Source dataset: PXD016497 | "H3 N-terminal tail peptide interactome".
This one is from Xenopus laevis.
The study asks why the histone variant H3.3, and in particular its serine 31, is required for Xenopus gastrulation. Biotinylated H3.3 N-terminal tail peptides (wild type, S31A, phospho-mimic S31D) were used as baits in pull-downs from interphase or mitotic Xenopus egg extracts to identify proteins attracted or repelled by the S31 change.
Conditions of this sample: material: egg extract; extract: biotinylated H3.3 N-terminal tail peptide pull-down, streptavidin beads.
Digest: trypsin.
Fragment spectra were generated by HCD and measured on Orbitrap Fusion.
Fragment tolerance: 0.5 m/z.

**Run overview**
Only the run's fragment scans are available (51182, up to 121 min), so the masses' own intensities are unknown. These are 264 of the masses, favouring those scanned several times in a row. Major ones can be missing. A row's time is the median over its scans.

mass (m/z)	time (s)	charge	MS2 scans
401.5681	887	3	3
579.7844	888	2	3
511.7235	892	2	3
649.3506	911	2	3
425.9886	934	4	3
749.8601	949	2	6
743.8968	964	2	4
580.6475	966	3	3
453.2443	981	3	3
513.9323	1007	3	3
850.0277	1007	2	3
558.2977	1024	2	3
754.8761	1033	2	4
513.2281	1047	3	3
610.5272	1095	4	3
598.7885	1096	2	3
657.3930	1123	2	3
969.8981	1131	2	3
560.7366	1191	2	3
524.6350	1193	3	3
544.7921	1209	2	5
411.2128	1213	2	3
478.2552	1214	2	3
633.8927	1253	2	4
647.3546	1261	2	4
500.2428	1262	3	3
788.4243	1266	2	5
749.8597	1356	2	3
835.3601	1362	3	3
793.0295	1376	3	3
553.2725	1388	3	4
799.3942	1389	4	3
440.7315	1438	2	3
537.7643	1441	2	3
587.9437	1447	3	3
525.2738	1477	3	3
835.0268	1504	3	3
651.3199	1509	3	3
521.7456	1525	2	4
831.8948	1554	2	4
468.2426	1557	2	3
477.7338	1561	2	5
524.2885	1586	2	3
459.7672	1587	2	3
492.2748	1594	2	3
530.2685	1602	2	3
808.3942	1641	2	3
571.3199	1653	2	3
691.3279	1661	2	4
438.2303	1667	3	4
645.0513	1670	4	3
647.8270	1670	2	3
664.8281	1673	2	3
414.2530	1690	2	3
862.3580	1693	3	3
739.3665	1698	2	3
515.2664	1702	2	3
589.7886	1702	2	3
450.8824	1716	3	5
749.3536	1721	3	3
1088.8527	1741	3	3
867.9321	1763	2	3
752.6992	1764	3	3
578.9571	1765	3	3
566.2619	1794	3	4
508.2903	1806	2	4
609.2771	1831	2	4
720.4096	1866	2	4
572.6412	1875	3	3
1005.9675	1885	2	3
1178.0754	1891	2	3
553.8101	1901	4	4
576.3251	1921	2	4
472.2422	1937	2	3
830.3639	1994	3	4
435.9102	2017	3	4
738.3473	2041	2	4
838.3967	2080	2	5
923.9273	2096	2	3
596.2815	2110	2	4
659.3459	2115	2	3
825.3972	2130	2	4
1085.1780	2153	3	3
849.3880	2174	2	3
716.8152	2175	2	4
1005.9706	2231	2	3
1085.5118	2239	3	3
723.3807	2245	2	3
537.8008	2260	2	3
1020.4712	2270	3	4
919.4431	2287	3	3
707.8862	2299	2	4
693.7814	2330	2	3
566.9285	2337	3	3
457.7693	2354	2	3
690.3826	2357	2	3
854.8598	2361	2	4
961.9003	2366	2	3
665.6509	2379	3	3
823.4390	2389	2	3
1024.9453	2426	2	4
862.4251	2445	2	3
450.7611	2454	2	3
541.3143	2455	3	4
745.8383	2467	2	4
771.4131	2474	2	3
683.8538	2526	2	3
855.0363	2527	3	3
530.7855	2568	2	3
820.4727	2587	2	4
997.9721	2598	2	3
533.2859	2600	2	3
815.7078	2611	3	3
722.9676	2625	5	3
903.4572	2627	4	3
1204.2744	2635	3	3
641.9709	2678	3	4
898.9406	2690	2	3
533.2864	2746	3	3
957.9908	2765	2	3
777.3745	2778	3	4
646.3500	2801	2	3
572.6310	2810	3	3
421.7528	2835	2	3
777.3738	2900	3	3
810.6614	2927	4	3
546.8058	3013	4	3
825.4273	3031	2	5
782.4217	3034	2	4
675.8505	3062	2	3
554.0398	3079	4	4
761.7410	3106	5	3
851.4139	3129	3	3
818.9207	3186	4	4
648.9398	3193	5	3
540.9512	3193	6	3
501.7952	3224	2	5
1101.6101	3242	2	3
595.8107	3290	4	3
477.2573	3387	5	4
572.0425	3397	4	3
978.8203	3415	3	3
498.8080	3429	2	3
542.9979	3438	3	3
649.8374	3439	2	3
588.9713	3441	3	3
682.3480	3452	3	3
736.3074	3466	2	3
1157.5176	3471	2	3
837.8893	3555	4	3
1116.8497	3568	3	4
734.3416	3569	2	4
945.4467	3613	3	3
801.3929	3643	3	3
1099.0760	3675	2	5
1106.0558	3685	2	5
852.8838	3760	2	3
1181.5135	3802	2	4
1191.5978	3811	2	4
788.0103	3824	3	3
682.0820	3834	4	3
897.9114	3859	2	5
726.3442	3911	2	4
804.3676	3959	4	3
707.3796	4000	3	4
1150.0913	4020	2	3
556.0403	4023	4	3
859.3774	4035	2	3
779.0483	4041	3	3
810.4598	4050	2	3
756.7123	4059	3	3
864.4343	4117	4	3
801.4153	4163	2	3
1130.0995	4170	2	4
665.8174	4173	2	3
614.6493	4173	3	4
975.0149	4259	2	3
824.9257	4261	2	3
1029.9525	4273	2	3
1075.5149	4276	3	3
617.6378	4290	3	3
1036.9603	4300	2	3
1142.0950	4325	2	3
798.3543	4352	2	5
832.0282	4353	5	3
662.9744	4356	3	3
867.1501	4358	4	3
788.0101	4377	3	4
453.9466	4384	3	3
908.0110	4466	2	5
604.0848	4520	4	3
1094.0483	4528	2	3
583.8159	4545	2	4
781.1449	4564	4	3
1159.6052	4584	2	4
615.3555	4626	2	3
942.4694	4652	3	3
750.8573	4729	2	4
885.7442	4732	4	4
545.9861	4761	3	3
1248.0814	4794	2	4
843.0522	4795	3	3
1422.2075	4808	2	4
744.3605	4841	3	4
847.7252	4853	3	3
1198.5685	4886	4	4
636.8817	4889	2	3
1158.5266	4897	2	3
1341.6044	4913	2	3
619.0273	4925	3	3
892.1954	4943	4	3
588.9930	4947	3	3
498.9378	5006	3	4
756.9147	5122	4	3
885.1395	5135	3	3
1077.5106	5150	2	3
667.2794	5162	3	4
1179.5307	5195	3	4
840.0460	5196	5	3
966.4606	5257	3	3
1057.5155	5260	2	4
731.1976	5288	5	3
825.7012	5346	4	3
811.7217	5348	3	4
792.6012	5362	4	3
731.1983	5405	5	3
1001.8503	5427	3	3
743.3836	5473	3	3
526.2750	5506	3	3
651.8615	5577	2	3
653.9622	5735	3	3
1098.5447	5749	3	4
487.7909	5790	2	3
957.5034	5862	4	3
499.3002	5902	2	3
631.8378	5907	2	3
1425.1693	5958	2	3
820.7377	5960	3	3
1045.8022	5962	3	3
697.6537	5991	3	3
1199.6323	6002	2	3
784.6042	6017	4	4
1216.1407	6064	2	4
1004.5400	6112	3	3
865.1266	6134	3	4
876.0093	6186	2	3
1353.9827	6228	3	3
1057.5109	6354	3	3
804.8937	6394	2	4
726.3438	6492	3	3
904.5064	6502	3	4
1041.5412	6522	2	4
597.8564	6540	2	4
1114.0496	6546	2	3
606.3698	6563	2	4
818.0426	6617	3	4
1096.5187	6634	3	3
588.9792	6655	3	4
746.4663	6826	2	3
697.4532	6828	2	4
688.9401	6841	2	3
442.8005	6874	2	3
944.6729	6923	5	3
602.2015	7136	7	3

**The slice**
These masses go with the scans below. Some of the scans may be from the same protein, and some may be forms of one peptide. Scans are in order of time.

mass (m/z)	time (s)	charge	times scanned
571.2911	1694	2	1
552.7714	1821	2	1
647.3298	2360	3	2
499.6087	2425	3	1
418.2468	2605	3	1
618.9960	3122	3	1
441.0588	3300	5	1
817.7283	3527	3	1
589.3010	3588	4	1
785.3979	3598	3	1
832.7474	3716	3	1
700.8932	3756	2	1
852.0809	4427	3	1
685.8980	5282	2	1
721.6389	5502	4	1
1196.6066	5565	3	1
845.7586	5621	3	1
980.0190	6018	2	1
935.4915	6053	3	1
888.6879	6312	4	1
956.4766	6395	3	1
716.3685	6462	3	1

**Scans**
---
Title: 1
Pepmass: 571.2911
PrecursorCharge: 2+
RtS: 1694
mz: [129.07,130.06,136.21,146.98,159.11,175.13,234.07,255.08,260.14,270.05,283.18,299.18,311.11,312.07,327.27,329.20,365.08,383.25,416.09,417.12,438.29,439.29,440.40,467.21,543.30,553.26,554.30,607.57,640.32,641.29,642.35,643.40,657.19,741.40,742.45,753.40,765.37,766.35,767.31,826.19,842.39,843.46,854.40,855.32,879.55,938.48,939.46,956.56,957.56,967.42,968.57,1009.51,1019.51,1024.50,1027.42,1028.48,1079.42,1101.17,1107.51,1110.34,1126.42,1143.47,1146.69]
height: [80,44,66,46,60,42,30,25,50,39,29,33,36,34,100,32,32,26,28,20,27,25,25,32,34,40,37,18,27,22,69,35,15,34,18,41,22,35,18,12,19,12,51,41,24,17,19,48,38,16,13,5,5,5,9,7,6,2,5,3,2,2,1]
What each peak is:
438.29 y3 +YQK
553.26 y4 +D
640.32 y5 +S
753.40 y6 +L
854.40 y7 +T
967.42 y8 +L
175.13 b2 +SS
129.07 y1-18
270.05 b3-18
260.14 a3
146.98 a2 or y1
136.21 imm. Y
Interpretation: SSLTLSDYQK
Posterior probability: 99%
Source protein: Nucleoporin 88kDa L homeolog (nup88.L, Q4KLQ6)

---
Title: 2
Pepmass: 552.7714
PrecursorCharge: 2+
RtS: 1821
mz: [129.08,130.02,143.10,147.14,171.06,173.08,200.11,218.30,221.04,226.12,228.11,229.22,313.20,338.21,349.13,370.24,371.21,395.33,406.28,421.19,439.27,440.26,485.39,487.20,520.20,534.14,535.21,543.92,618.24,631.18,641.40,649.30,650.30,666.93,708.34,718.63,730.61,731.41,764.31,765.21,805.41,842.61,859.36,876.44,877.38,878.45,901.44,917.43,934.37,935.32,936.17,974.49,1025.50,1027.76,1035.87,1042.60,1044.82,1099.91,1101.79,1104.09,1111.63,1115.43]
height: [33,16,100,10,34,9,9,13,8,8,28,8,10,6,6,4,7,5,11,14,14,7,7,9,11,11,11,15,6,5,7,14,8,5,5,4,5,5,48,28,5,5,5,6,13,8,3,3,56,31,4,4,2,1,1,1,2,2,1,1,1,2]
What each peak is:
147.14 y1 +K
218.30 y2 +A
349.13 y3 +M
406.28 y4 +G
520.20 y5 +N
649.30 y6 +E
764.31 y7 +D
877.38 y8 +L
439.27 y8^2+
934.37 y9 +G
171.06 b2 +GL
228.11 b3 +G
129.08 y1-18
631.18 y6-18
917.43 y9-17
143.10 a2
313.20 a4
200.11 a3 or y2-18
543.92 precursor-18^2+
650.30 y6 isotope
765.21 y7 isotope
878.45 y8 isotope
935.32 y9 isotope
Interpretation: GLGLDENGMAK
Posterior probability: 99%
Source protein: RuvB-like helicase (ruvbl1.L, A0A1L8GPP7)

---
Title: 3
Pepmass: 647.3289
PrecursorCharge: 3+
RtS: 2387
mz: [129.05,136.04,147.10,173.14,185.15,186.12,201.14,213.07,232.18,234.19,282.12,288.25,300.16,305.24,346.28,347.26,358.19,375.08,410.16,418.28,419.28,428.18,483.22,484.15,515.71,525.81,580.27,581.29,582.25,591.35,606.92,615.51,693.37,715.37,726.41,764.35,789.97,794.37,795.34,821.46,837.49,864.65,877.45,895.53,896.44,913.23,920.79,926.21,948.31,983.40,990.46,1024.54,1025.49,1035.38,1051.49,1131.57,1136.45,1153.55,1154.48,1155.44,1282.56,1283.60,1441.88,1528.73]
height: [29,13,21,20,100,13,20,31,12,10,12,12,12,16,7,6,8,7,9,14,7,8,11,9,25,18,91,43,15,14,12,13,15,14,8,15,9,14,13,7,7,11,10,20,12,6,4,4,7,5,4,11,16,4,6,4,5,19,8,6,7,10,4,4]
What each peak is:
232.18 y2 +GR
346.28 y3 +N
483.22 y4 +H
580.27 y5 +P
693.37 y6 +L
794.37 y7 +T
895.53 y8 +T
1024.54 y9 +E
1153.55 y10 +E
1282.56 y11 +E
428.18 y11^3+
764.35 y14^2+ +SSA
864.65 y16^2+ +SL
920.79 y17^2+ +I
213.07 b2 +VI
300.16 b3 +S
877.45 y8-18
1136.45 y10-17
282.12 b3-18
615.51 b12-18^2+
185.15 a2
581.29 y5 isotope
896.44 y8 isotope
1154.48 y10 isotope
Interpretation: VISLSSAEEETTLPHNGR
Posterior probability: 99%
Source protein: Nucleoporin 88kDa L homeolog (nup88.L, Q4KLQ6)

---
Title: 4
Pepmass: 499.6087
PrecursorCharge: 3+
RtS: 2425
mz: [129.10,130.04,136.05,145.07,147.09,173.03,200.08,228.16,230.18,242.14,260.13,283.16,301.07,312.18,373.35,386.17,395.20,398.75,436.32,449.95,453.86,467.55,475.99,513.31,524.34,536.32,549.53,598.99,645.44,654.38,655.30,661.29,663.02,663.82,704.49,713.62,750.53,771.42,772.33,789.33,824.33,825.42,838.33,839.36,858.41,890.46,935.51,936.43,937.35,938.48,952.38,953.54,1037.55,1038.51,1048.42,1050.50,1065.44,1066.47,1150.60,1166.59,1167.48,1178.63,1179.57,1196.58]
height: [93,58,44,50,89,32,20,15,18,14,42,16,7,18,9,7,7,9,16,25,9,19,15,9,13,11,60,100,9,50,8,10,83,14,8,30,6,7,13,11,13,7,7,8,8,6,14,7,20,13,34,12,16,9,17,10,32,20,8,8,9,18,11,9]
What each peak is:
147.09 y1 +K
260.13 y2 +L
373.35 y3 +L
536.32 y4 +Y
549.53 y8^2+
1196.58 y9 +V
598.99 y9^2+
663.02 y10^2+ +Q
713.62 y11^2+ +T
173.03 b2 +AT
301.07 b3 +Q
129.10 y1-18
242.14 y2-18
704.49 y11-18^2+
283.16 b3-18
145.07 a2
475.99 y7^2+ or y11^3+
136.05 imm. Y
Interpretation: ATQVFREEYLLK
Posterior probability: 99%
Source protein: Nucleoporin 88kDa L homeolog (nup88.L, Q4KLQ6)

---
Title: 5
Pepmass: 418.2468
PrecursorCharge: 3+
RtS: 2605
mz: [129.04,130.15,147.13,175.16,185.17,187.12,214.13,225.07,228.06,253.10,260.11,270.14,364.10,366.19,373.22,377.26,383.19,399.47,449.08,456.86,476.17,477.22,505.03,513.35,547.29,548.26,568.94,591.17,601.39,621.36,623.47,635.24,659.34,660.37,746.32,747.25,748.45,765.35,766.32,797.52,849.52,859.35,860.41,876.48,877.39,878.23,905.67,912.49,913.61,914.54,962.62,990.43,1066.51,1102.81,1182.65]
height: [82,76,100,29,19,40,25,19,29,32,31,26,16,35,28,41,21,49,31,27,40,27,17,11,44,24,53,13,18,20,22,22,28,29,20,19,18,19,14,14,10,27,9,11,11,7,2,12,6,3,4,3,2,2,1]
What each peak is:
147.13 y1 +K
260.11 y2 +I
373.22 y3 +L
187.12 y3^2+
547.29 y5 +SS
660.37 y6 +I
797.52 y7 +H
399.47 y7^2+
912.49 y8 +D
456.86 y8^2+
513.35 y9^2+ +I
228.06 b2 +VQ
129.04 y1-18
913.61 y8 isotope
Interpretation: VQIDHISSLIK
Posterior probability: 99%
Source protein: PCI domain-containing protein (psmd11.L, A0A974BWF1)

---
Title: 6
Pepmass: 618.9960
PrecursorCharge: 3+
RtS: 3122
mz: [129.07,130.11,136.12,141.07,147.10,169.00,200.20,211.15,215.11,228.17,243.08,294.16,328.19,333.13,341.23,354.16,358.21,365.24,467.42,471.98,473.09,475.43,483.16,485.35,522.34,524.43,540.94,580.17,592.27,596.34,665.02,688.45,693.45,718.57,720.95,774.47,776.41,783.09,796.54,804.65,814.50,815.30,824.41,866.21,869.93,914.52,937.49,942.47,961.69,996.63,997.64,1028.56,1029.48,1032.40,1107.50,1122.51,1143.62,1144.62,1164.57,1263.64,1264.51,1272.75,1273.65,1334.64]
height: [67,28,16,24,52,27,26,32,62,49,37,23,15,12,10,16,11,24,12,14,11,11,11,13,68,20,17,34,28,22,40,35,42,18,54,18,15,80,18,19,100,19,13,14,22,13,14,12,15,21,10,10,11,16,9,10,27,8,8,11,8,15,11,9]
What each peak is:
147.10 y1 +K
294.16 y2 +F
365.24 y3 +A
592.27 y6 +AGV
1028.56 y10
1143.62 y11 +D
1272.75 y12 +E
693.45 y13^2+ +L
524.43 y16^3+ +GGA
814.50 y17^2+ +G
228.17 b2 +VQ
914.52 b10
1164.57 b12 +HL
1263.64 b13 +V
1334.64 b14 +A
129.07 y1-18
211.15 b2-17
200.20 a2 or b5^2+
1144.62 y11 isotope
1264.51 b13 isotope
1273.65 y12 isotope
Interpretation: VQGGGALEDSHLVAGVAFK
Posterior probability: 99%
Source protein: T-complex protein 1 subunit eta (LOC495278, Q7ZYP8)

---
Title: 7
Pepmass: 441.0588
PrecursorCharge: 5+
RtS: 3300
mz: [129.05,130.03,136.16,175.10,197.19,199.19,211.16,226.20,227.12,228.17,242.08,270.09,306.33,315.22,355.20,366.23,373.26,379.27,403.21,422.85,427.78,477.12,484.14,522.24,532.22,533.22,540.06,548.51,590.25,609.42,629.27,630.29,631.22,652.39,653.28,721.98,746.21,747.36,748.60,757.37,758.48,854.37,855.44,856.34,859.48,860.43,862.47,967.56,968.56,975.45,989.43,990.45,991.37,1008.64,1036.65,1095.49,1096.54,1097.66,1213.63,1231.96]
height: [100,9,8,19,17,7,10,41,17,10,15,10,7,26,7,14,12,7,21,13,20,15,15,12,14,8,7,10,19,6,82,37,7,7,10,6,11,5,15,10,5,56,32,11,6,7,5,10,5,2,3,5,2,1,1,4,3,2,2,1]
What each peak is:
175.10 y1 +R
403.21 y3 +VE
532.22 y4 +E
629.27 y5 +P
315.22 y5^2+
757.37 y6 +K
379.27 y6^2+
854.37 y7 +P
427.78 y7^2+
967.56 y8 +L
1095.49 y9 +K
548.51 y9^2+
366.23 y9^3+
748.60 y13^2+
652.39 y11-18^2+
211.16 b2-17
862.47 b8-18
975.45 b9-18
630.29 y5 isotope
758.48 y6 isotope
855.44 y7 isotope
968.56 y8 isotope
1096.54 y9 isotope
Interpretation: VQIDHISSLIKLPKPEVER
Posterior probability: 99%
Source protein: PCI domain-containing protein (psmd11.L, A0A974BWF1)

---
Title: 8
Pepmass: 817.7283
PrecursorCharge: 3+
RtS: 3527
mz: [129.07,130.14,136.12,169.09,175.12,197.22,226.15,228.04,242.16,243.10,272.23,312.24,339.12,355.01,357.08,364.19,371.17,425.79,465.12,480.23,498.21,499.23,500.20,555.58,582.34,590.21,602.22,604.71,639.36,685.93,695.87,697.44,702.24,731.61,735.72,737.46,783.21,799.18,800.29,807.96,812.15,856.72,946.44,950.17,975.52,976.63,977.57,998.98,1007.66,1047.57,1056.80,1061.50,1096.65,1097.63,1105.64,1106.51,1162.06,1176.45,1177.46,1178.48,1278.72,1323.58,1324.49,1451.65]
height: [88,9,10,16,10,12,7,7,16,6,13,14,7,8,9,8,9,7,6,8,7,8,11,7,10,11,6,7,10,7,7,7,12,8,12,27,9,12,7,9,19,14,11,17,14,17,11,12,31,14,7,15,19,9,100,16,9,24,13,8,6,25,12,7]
What each peak is:
175.12 y1 +R
272.23 y2 +P
371.17 y3 +V
500.20 y4 +E
702.24 y6 +SD
946.44 y8 +ED
1061.50 y9 +D
1176.45 y10 +D
1323.58 y11 +F
1451.65 y12 +K
783.21 y13^2+ +N
856.72 y14^2+ +F
604.71 y15^3+ +V
950.17 y16^2+ +S
1007.66 y17^2+ +D
1056.80 y18^2+ +V
1105.64 y19^2+ +P
737.46 y19^3+
1162.06 y20^2+ +L
242.16 b2 +KL
339.12 b3 +P
695.87 b12^2+
976.63 b17^2+
1096.65 y19-18^2+
1177.46 y10 isotope
1324.49 y11 isotope
Interpretation: KLPVDSVFNKFDDEDSDEVPR
Posterior probability: 99%
Source protein: RNA-binding protein 25 (rbm25.S, Q08B25)

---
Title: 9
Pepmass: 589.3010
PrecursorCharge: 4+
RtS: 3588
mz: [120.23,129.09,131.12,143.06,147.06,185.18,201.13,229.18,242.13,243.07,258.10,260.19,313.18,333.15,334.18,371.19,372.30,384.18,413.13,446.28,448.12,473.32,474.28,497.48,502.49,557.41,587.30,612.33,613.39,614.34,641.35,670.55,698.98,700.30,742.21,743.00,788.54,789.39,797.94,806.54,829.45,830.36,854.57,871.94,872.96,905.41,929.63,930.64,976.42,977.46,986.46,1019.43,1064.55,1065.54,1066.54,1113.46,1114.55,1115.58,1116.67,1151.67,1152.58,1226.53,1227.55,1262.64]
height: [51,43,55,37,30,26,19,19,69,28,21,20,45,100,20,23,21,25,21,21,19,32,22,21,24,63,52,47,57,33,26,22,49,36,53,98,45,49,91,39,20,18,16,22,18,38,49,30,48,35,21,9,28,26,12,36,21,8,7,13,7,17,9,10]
What each peak is:
147.06 y1 +K
333.15 y2 +W
448.12 y3 +D
905.41 y7
976.42 y8 +A
1113.46 y9 +H
557.41 y9^2+
1226.53 y10 +I
670.55 y11^2+ +I
698.98 y12^2+ +G
742.21 y13^2+ +S
806.54 y14^2+ +Q
871.94 y15^2+ +M
929.63 y16^2+ +D
986.46 y17^2+ +L
242.13 b2 +LQ
313.18 b3 +A
384.18 b4 +A
612.33 b6 +LD
129.09 y1-18
977.46 y8 isotope
1114.55 y9 isotope
1227.55 y10 isotope
Interpretation: LQAALDMQSGIIHAAEEKDWK
Posterior probability: 99%
Source protein: PCI domain-containing protein (psmd11.L, A0A974BWF1)

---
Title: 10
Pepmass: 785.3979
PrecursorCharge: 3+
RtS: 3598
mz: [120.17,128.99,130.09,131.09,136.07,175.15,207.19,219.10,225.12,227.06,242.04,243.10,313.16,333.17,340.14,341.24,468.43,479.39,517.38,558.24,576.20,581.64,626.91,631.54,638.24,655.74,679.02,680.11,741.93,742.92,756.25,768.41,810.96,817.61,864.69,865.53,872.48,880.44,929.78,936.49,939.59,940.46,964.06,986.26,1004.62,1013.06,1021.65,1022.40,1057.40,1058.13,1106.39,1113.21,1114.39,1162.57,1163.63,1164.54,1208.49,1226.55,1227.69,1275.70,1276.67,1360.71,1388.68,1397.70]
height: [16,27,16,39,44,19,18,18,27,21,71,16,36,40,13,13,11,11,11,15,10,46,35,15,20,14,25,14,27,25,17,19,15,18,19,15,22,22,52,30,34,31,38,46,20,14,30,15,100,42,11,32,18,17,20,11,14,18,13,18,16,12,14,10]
The same neutral mass as scan 9, in a different charge state and at about the same time. Recurring here: scan 9's b2, b3, y2, y9, y10, y16^2+ and y17^2+.
What each peak is:
333.17 y2 +WK
576.20 y4 +KD
1113.21 y9
1226.55 y10 +I
581.64 y15^3+
929.78 y16^2+ +D
986.26 y17^2+ +L
1021.65 y18^2+ +A
1057.40 y19^2+ +A
242.04 b2 +LQ
313.16 b3 +A
128.99 y1-18
558.24 y4-18
1360.71 b13-18
1114.39 y9 isotope
1227.69 y10 isotope
Interpretation: LQAALDMQSGIIHAAEEKDWK
Posterior probability: 99%
Source protein: PCI domain-containing protein (psmd11.L, A0A974BWF1)

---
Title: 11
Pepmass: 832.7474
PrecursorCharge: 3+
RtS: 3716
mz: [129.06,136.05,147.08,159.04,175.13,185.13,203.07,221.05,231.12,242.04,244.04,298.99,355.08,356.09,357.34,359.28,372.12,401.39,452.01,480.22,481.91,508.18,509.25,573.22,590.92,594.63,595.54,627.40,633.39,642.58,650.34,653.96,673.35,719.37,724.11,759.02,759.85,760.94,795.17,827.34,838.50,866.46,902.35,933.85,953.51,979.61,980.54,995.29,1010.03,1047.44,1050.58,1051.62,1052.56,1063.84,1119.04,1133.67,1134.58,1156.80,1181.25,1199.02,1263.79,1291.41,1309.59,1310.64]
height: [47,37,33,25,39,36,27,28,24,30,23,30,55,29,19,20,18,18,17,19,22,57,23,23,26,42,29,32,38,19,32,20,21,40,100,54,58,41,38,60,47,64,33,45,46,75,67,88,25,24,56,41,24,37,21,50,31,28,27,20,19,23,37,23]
What each peak is:
175.13 y1 +R
719.37 y6
866.46 y7 +F
979.61 y8 +L
1050.58 y9 +A
759.02 y13^2+
902.35 y16^2+ +QSA
995.29 y17^2+ +W
1063.84 y18^2+ +H
1156.80 y20^2+ +GE
185.13 b2 +[Acetyl]-AA
242.04 b3 +G
508.18 b5 +EH
590.92 b11^2+
1309.59 b12 +E
724.11 b13^2+ +H
1119.04 y19-18^2+
480.22 a5
159.04 imm. W
509.25 b5 isotope
1051.62 y9 isotope
1310.64 b12 isotope
Interpretation: [Acetyl]-AAGEHWQSALSEHALFSSLKER
Posterior probability: 99%
Source protein: Nucleoporin 88kDa L homeolog (nup88.L, Q4KLQ6)

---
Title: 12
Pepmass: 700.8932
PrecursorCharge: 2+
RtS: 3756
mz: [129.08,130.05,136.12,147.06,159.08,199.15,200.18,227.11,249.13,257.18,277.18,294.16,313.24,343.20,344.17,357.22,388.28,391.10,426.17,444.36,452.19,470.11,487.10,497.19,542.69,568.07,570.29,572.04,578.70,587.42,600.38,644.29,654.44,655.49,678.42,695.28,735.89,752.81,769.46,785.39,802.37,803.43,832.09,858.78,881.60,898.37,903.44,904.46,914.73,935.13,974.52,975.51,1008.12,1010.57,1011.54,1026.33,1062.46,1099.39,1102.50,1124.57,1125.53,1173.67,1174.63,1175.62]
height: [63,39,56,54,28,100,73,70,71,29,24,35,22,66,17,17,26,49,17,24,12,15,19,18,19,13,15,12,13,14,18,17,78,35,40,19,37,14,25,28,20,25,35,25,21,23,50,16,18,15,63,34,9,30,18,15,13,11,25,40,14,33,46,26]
What each peak is:
147.06 y1 +K
343.20 y3 +PV
444.36 y4 +T
654.44 y6 +PL
769.46 y7 +D
1010.57 y9 +LQ
1124.57 y10 +N
644.29 y11^2+ +Y
277.18 b2 +LY
391.10 b3 +N
129.08 y1-18
249.13 a2
136.12 imm. Y
655.49 y6 isotope
1011.54 y9 isotope
1125.53 y10 isotope
Interpretation: LYNLQDPLTPVK
Posterior probability: 99%
Source protein: a variant or close relative of Nucleoporin 88kDa L homeolog (nup88.L, Q4KLQ6)

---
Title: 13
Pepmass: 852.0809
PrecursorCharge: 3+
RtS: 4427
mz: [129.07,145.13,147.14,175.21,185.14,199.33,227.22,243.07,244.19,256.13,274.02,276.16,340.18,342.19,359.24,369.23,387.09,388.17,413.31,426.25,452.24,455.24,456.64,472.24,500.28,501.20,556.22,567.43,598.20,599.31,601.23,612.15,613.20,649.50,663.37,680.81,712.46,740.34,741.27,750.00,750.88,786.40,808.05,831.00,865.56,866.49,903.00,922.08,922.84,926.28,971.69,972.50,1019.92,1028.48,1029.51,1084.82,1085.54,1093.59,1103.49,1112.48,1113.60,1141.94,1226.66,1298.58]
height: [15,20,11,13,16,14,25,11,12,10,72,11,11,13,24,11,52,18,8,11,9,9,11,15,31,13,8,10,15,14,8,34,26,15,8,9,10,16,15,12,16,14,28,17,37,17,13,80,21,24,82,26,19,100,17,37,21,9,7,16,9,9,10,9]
What each peak is:
175.21 y1 +R
426.25 y3 +NH
612.15 y5 +GE
740.34 y6 +K
926.28 y7 +W
1112.48 y8 +W
1226.66 y9 +N
649.50 y10^2+ +A
808.05 y13^2+ +DSD
865.56 y14^2+ +D
922.08 y15^2+ +L
971.69 y16^2+ +V
1028.48 y17^2+ +I
1084.82 y18^2+ +I
145.13 b2 +SG
274.02 b3 +E
387.09 b4 +I
500.28 b5 +I
712.46 b7 +IV
413.31 b8^2+ +L
388.17 b4 isotope
501.20 b5 isotope
1113.60 y8 isotope
Interpretation: SGEIIIVLDDSDANWWKGENHR
Posterior probability: 99%
Source protein: Signal transducing adapter molecule 2 (XELAEV_18047095mg, A0A974H1J4)

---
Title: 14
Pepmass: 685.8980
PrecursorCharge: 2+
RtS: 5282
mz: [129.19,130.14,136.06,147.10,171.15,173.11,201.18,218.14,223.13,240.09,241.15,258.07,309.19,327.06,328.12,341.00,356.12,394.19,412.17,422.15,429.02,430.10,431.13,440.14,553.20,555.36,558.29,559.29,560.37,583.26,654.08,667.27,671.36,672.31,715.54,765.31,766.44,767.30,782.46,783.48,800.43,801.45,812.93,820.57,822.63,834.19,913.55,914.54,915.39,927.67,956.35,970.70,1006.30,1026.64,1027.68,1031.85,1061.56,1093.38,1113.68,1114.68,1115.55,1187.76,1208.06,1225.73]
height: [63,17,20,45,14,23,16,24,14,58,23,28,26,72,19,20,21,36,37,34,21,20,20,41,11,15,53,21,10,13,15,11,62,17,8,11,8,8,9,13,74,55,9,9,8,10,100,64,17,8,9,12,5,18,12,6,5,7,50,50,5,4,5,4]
What each peak is:
147.10 y1 +K
218.14 y2 +A
558.29 y6
671.36 y7 +L
800.43 y8 +E
913.55 y9 +L
1026.64 y10 +I
1113.68 y11 +S
258.07 b2 +EQ
201.18 y2-17
782.46 y8-18
783.48 y8-17
240.09 b2-18
327.06 b3-18
440.14 b4-18
553.20 b5-18
559.29 y6 isotope
672.31 y7 isotope
914.54 y9 isotope
1027.68 y10 isotope
Interpretation: EQSILELGGLLAK
Posterior probability: 99%
Source protein: PCI domain-containing protein (psmd11.L, A0A974BWF1)

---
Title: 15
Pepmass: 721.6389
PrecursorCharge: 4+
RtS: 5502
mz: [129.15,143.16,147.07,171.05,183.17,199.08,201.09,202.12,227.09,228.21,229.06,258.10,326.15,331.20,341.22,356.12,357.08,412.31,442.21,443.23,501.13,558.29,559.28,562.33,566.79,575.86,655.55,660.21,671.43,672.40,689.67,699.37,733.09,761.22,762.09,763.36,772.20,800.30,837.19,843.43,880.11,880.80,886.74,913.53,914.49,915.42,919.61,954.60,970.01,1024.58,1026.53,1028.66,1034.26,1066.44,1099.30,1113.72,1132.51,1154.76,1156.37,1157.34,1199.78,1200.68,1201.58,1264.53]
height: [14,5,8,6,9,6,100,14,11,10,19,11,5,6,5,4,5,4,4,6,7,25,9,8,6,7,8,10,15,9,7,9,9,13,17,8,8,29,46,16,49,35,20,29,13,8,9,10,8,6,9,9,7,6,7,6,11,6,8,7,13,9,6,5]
Compared with scan 14, the neutral mass is about 1512.75 Da heavier. The peaks in common include scan 14's y1, y6, y7, y9, y10 and y11.
What each peak is:
147.07 y1 +K
331.20 y3 +LA
558.29 y6 +GGL
671.43 y7 +L
913.53 y9 +LE
1026.53 y10 +I
1113.72 y11 +S
970.01 y18^2+
1156.37 y21^2+ +DEE
1199.78 y22^2+ +S
843.43 y23^3+ +E
229.06 b2 +DI
357.08 b3 +Q
837.19 y23-18^3+
201.09 a2
660.21 a6
880.11 y24-18^3+ or y24-17^3+
559.28 y6 isotope
914.49 y9 isotope
Interpretation: DIQESDEEALRVKEQSILELGGLLAK
Posterior probability: 99%
Source protein: PCI domain-containing protein (psmd11.L, A0A974BWF1)

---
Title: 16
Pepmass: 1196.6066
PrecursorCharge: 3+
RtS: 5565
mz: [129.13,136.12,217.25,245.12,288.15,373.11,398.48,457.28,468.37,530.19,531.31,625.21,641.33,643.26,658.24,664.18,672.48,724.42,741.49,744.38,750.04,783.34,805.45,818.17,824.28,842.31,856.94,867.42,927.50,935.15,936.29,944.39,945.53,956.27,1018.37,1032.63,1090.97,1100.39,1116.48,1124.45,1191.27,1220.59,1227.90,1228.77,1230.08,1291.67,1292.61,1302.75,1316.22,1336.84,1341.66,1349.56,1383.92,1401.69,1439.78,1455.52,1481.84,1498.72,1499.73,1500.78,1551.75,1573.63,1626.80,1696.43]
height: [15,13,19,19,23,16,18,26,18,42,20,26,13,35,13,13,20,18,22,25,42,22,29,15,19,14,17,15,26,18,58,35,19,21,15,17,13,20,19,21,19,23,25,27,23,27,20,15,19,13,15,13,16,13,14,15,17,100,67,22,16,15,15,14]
What each peak is:
288.15 y2 +LR
530.19 y4 +NQ
643.26 y5 +L
744.38 y6 +T
944.39 y8 +SL
1498.72 y13
750.04 y13^2+
1626.80 y14 +Q
936.29 y16^2+ +PF
1018.37 b10
842.31 b8-18
1401.69 y12 or b14
531.31 y4 isotope
945.53 y8 isotope
1499.73 y13 isotope
Interpretation: TSNPFLVTGTPNATTTNPFQPNQQSSLTLNQLR
Posterior probability: 90%
Source protein: Epsin-1 isoform X1 (epn1.L, A0A8J1L7A0)

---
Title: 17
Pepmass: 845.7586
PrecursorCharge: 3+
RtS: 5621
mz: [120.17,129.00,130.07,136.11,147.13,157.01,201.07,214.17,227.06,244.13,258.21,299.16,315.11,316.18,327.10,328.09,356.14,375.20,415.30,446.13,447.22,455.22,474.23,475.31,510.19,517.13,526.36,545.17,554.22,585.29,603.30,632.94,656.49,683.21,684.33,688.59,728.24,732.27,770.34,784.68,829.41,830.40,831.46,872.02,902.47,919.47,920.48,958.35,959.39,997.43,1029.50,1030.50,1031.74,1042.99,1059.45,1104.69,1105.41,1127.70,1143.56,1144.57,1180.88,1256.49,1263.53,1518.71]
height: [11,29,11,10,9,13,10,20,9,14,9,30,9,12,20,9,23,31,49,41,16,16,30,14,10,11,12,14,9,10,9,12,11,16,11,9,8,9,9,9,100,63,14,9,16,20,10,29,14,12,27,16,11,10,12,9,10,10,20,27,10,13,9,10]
What each peak is:
147.13 y1 +K
375.20 y3 +VE
603.30 y5 +EV
732.27 y6 +E
829.41 y7 +P
415.30 y7^2+
1029.50 y9 +AE
1143.56 y10 +N
1256.49 y11 +L
157.01 b2 +GV
214.17 b3 +G
327.10 b4 +L
919.47 b9
585.29 y5-18
299.16 a4
129.00 a2 or y1-18
474.23 y4 or b5
902.47 b18^2+ or b9-17
1105.41 b11 or y20^2+
120.17 imm. F
830.40 y7 isotope
920.48 b9 isotope
1030.50 y9 isotope
Interpretation: GVGLFPSNFVSSSLNAEPEEVVEK
Posterior probability: 99%
Source protein: Signal transducing adapter molecule 2 (XELAEV_18047095mg, A0A974H1J4)

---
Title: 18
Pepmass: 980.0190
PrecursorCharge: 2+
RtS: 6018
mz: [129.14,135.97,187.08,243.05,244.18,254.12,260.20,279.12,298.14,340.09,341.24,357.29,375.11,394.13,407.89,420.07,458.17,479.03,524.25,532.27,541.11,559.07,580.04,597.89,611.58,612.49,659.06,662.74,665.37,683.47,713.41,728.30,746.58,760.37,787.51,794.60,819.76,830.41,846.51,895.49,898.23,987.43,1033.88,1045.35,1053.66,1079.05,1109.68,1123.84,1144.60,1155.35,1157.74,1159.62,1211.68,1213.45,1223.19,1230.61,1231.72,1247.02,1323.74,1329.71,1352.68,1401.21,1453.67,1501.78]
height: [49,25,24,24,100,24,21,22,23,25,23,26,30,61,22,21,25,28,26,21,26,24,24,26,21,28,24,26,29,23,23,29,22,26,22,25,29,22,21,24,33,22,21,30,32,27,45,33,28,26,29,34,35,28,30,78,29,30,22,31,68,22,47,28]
What each peak is:
357.29 y3 +LPK
794.60 y8
1159.62 y11 +CDF
1230.61 y12 +A
1329.71 y13 +V
665.37 y13^2+
1501.78 y15 +TA
458.17 b5
129.14 y1-18
254.12 b3-18
244.18 y2 or a3
1231.72 y12 isotope
Interpretation: ASLGETAVACDFGPLAVLPK
Posterior probability: 90%
Source protein: Nucleoporin 88kDa L homeolog (nup88.L, Q4KLQ6)

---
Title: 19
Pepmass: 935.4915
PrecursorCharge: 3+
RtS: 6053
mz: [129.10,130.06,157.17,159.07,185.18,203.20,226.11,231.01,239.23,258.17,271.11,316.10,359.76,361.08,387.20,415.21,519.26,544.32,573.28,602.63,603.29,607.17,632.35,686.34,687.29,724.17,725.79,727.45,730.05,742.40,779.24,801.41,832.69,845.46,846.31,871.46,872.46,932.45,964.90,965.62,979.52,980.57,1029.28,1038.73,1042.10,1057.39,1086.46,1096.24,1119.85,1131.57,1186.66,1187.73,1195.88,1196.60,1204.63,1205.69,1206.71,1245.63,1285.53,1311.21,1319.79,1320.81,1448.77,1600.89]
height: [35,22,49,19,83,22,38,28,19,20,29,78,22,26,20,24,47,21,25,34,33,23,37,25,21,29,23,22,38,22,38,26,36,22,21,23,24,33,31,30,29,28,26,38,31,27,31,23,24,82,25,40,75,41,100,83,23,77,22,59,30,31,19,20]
What each peak is:
361.08 y3 +TIK
519.26 y5 +SA
632.35 y6 +I
979.52 y9 +FSL
1204.63 y11 +PQ
1319.79 y12 +D
724.17 y13^2+ +K
845.46 y15^2+ +LQ
1131.57 y19^2+
1195.88 y20^2+ +E
1245.63 y21^2+ +V
185.18 b2 +AL
316.10 b3 +M
415.21 b4 +V
544.32 b5 +E
129.10 y1-18
727.45 y7-18
1320.81 b23-18^2+
157.17 a2
387.20 a4
1186.66 y11-18 or y20-18^2+
159.07 imm. W
1205.69 y11 isotope
Interpretation: ALMVEWEQELQKDPQFSLISATIK
Posterior probability: 99%
Source protein: Signal transducing adapter molecule 2 (XELAEV_18047095mg, A0A974H1J4)

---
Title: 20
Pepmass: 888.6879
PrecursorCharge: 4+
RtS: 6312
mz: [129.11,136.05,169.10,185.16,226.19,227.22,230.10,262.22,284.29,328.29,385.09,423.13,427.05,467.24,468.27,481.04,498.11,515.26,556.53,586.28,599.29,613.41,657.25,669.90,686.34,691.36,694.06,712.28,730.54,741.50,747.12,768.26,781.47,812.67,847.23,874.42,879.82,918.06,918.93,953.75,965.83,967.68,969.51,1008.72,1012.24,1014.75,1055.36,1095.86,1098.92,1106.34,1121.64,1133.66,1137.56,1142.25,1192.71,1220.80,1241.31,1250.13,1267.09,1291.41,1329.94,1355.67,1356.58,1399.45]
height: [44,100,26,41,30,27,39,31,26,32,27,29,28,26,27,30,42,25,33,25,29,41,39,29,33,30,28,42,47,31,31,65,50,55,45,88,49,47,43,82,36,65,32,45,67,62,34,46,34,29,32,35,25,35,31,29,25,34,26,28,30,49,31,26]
What each peak is:
262.22 y2 +DK
781.47 y6
1121.64 y9 +NIL
918.06 y15^2+
953.75 y16^2+ +A
1098.92 y18^2+ +YQ
230.10 b2 +DN
556.53 b10^2+
1355.67 b12 +ED
965.83 b17^2+
1329.94 b23^2+
129.11 y1-18
1008.72 y25^3+ or y17-18^2+
136.05 imm. Y
1356.58 b12 isotope
Interpretation: DNAEVRVNNVEDYQAIVDAEWNILYDKLDK
Posterior probability: 90%
Source protein: T-complex protein 1 subunit eta (LOC495278, Q7ZYP8)

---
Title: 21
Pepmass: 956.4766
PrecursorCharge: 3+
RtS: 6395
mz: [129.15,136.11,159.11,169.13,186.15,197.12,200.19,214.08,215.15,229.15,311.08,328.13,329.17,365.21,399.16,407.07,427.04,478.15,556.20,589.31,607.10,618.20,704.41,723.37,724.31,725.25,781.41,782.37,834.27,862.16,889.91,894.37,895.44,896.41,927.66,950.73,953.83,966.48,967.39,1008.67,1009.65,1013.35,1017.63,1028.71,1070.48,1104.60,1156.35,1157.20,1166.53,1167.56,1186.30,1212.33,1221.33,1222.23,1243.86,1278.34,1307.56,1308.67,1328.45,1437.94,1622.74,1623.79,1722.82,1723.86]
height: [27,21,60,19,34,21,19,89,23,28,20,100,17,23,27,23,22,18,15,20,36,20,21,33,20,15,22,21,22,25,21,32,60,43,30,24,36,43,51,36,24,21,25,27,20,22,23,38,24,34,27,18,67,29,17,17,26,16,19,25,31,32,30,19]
What each peak is:
618.20 y5
781.41 y6 +Y
894.37 y7 +L
1307.56 y10 +WNI
1622.74 y13 +DAE
953.83 y16^2+ +AIV
1017.63 y17^2+ +Q
1156.35 y19^2+ +DY
1221.33 y20^2+ +E
214.08 b2 +VN
328.13 b3 +N
427.04 b4 +V
556.20 b5 +E
834.27 b7 +DY
129.15 y1-18
1104.60 y9-17
1008.67 y17-18^2+
197.12 b2-17
311.08 b3-17
186.15 a2
399.16 a4
950.73 precursor-18^3+
136.11 imm. Y
159.11 imm. W
1308.67 y10 isotope
1623.79 y13 isotope
Interpretation: VNNVEDYQAIVDAEWNILYDKLDK
Posterior probability: 90%
Source protein: T-complex protein 1 subunit eta (LOC495278, Q7ZYP8)

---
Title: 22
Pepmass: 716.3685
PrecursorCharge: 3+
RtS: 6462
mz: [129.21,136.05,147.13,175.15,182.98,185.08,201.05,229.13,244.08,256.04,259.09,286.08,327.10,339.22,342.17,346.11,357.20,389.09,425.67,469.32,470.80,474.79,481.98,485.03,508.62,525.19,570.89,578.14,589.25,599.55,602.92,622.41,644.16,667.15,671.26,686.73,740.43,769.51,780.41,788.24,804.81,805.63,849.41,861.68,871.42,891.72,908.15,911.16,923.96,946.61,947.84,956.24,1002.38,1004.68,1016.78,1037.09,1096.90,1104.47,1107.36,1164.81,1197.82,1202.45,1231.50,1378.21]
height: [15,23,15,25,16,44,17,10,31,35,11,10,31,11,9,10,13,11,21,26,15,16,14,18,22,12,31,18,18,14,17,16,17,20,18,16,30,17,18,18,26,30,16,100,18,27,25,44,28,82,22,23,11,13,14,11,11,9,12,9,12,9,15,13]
What each peak is:
175.15 y1 +R
589.25 y5
849.41 y7 +EM
525.19 y9^2+ +AQ
602.92 y10^2+ +R
667.15 y11^2+ +Q
740.43 y12^2+ +F
804.81 y13^2+ +E
861.68 y14^2+ +I
911.16 y15^2+ +V
946.61 y16^2+ +A
185.08 b2 +[Acetyl]-AA
256.04 b3 +A
327.10 b4 +A
Interpretation: [Acetyl]-AAAAVIEFQRAQEMLVSDR
Posterior probability: 99%
Source protein: PCI domain-containing protein (psmd11.L, A0A974BWF1)

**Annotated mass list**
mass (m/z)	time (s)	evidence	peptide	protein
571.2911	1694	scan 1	SSLTLSDYQK	nup88.L
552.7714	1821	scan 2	GLGLDENGMAK	ruvbl1.L
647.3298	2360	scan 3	VISLSSAEEETTLPHNGR	nup88.L
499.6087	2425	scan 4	ATQVFREEYLLK	nup88.L
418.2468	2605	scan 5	VQIDHISSLIK	psmd11.L
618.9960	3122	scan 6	VQGGGALEDSHLVAGVAFK	T-complex protein 1 subunit eta (Q7ZYP8)
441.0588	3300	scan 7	VQIDHISSLIKLPKPEVER	psmd11.L
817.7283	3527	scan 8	KLPVDSVFNKFDDEDSDEVPR	rbm25.S
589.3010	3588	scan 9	LQAALDMQSGIIHAAEEKDWK	psmd11.L
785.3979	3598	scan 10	LQAALDMQSGIIHAAEEKDWK	psmd11.L
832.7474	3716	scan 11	[Acetyl]-AAGEHWQSALSEHALFSSLKER	nup88.L
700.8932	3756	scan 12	LYNLQDPLTPVK	a variant or close relative of nup88.L
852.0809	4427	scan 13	SGEIIIVLDDSDANWWKGENHR	Signal transducing adapter molecule 2 (A0A974H1J4)
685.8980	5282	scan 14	EQSILELGGLLAK	psmd11.L
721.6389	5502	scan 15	DIQESDEEALRVKEQSILELGGLLAK	psmd11.L
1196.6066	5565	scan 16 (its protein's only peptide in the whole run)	TSNPFLVTGTPNATTTNPFQPNQQSSLTLNQLR	epn1.L (rests on one peptide)
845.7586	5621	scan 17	GVGLFPSNFVSSSLNAEPEEVVEK	Signal transducing adapter molecule 2 (A0A974H1J4)
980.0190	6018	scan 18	ASLGETAVACDFGPLAVLPK	nup88.L
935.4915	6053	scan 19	ALMVEWEQELQKDPQFSLISATIK	Signal transducing adapter molecule 2 (A0A974H1J4)
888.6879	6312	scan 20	DNAEVRVNNVEDYQAIVDAEWNILYDKLDK	T-complex protein 1 subunit eta (Q7ZYP8)
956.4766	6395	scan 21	VNNVEDYQAIVDAEWNILYDKLDK	T-complex protein 1 subunit eta (Q7ZYP8)
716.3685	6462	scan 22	[Acetyl]-AAAAVIEFQRAQEMLVSDR	psmd11.L

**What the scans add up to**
- Scans 1, 3, 4, 11, 12 and 18: 6 peptides of Nucleoporin 88kDa L homeolog (nup88.L, Q4KLQ6) or of its close relatives.
- Scans 5, 7, 9, 10, 14, 15 and 22: 6 peptides of PCI domain-containing protein (psmd11.L, A0A974BWF1). These scans cover residues 2-20, 34-59, 206-226 and 345-363 of its 422 residues.
- Scans 6, 20 and 21: 3 peptides of T-complex protein 1 subunit eta (LOC495278, Q7ZYP8). These scans cover residues 218-236 and 270-299 of its 561 residues.
- Scans 13, 17 and 19: 3 peptides of Signal transducing adapter molecule 2 (XELAEV_18047095mg, A0A974H1J4). These scans cover residues 78-101 and 193-238 of its 492 residues.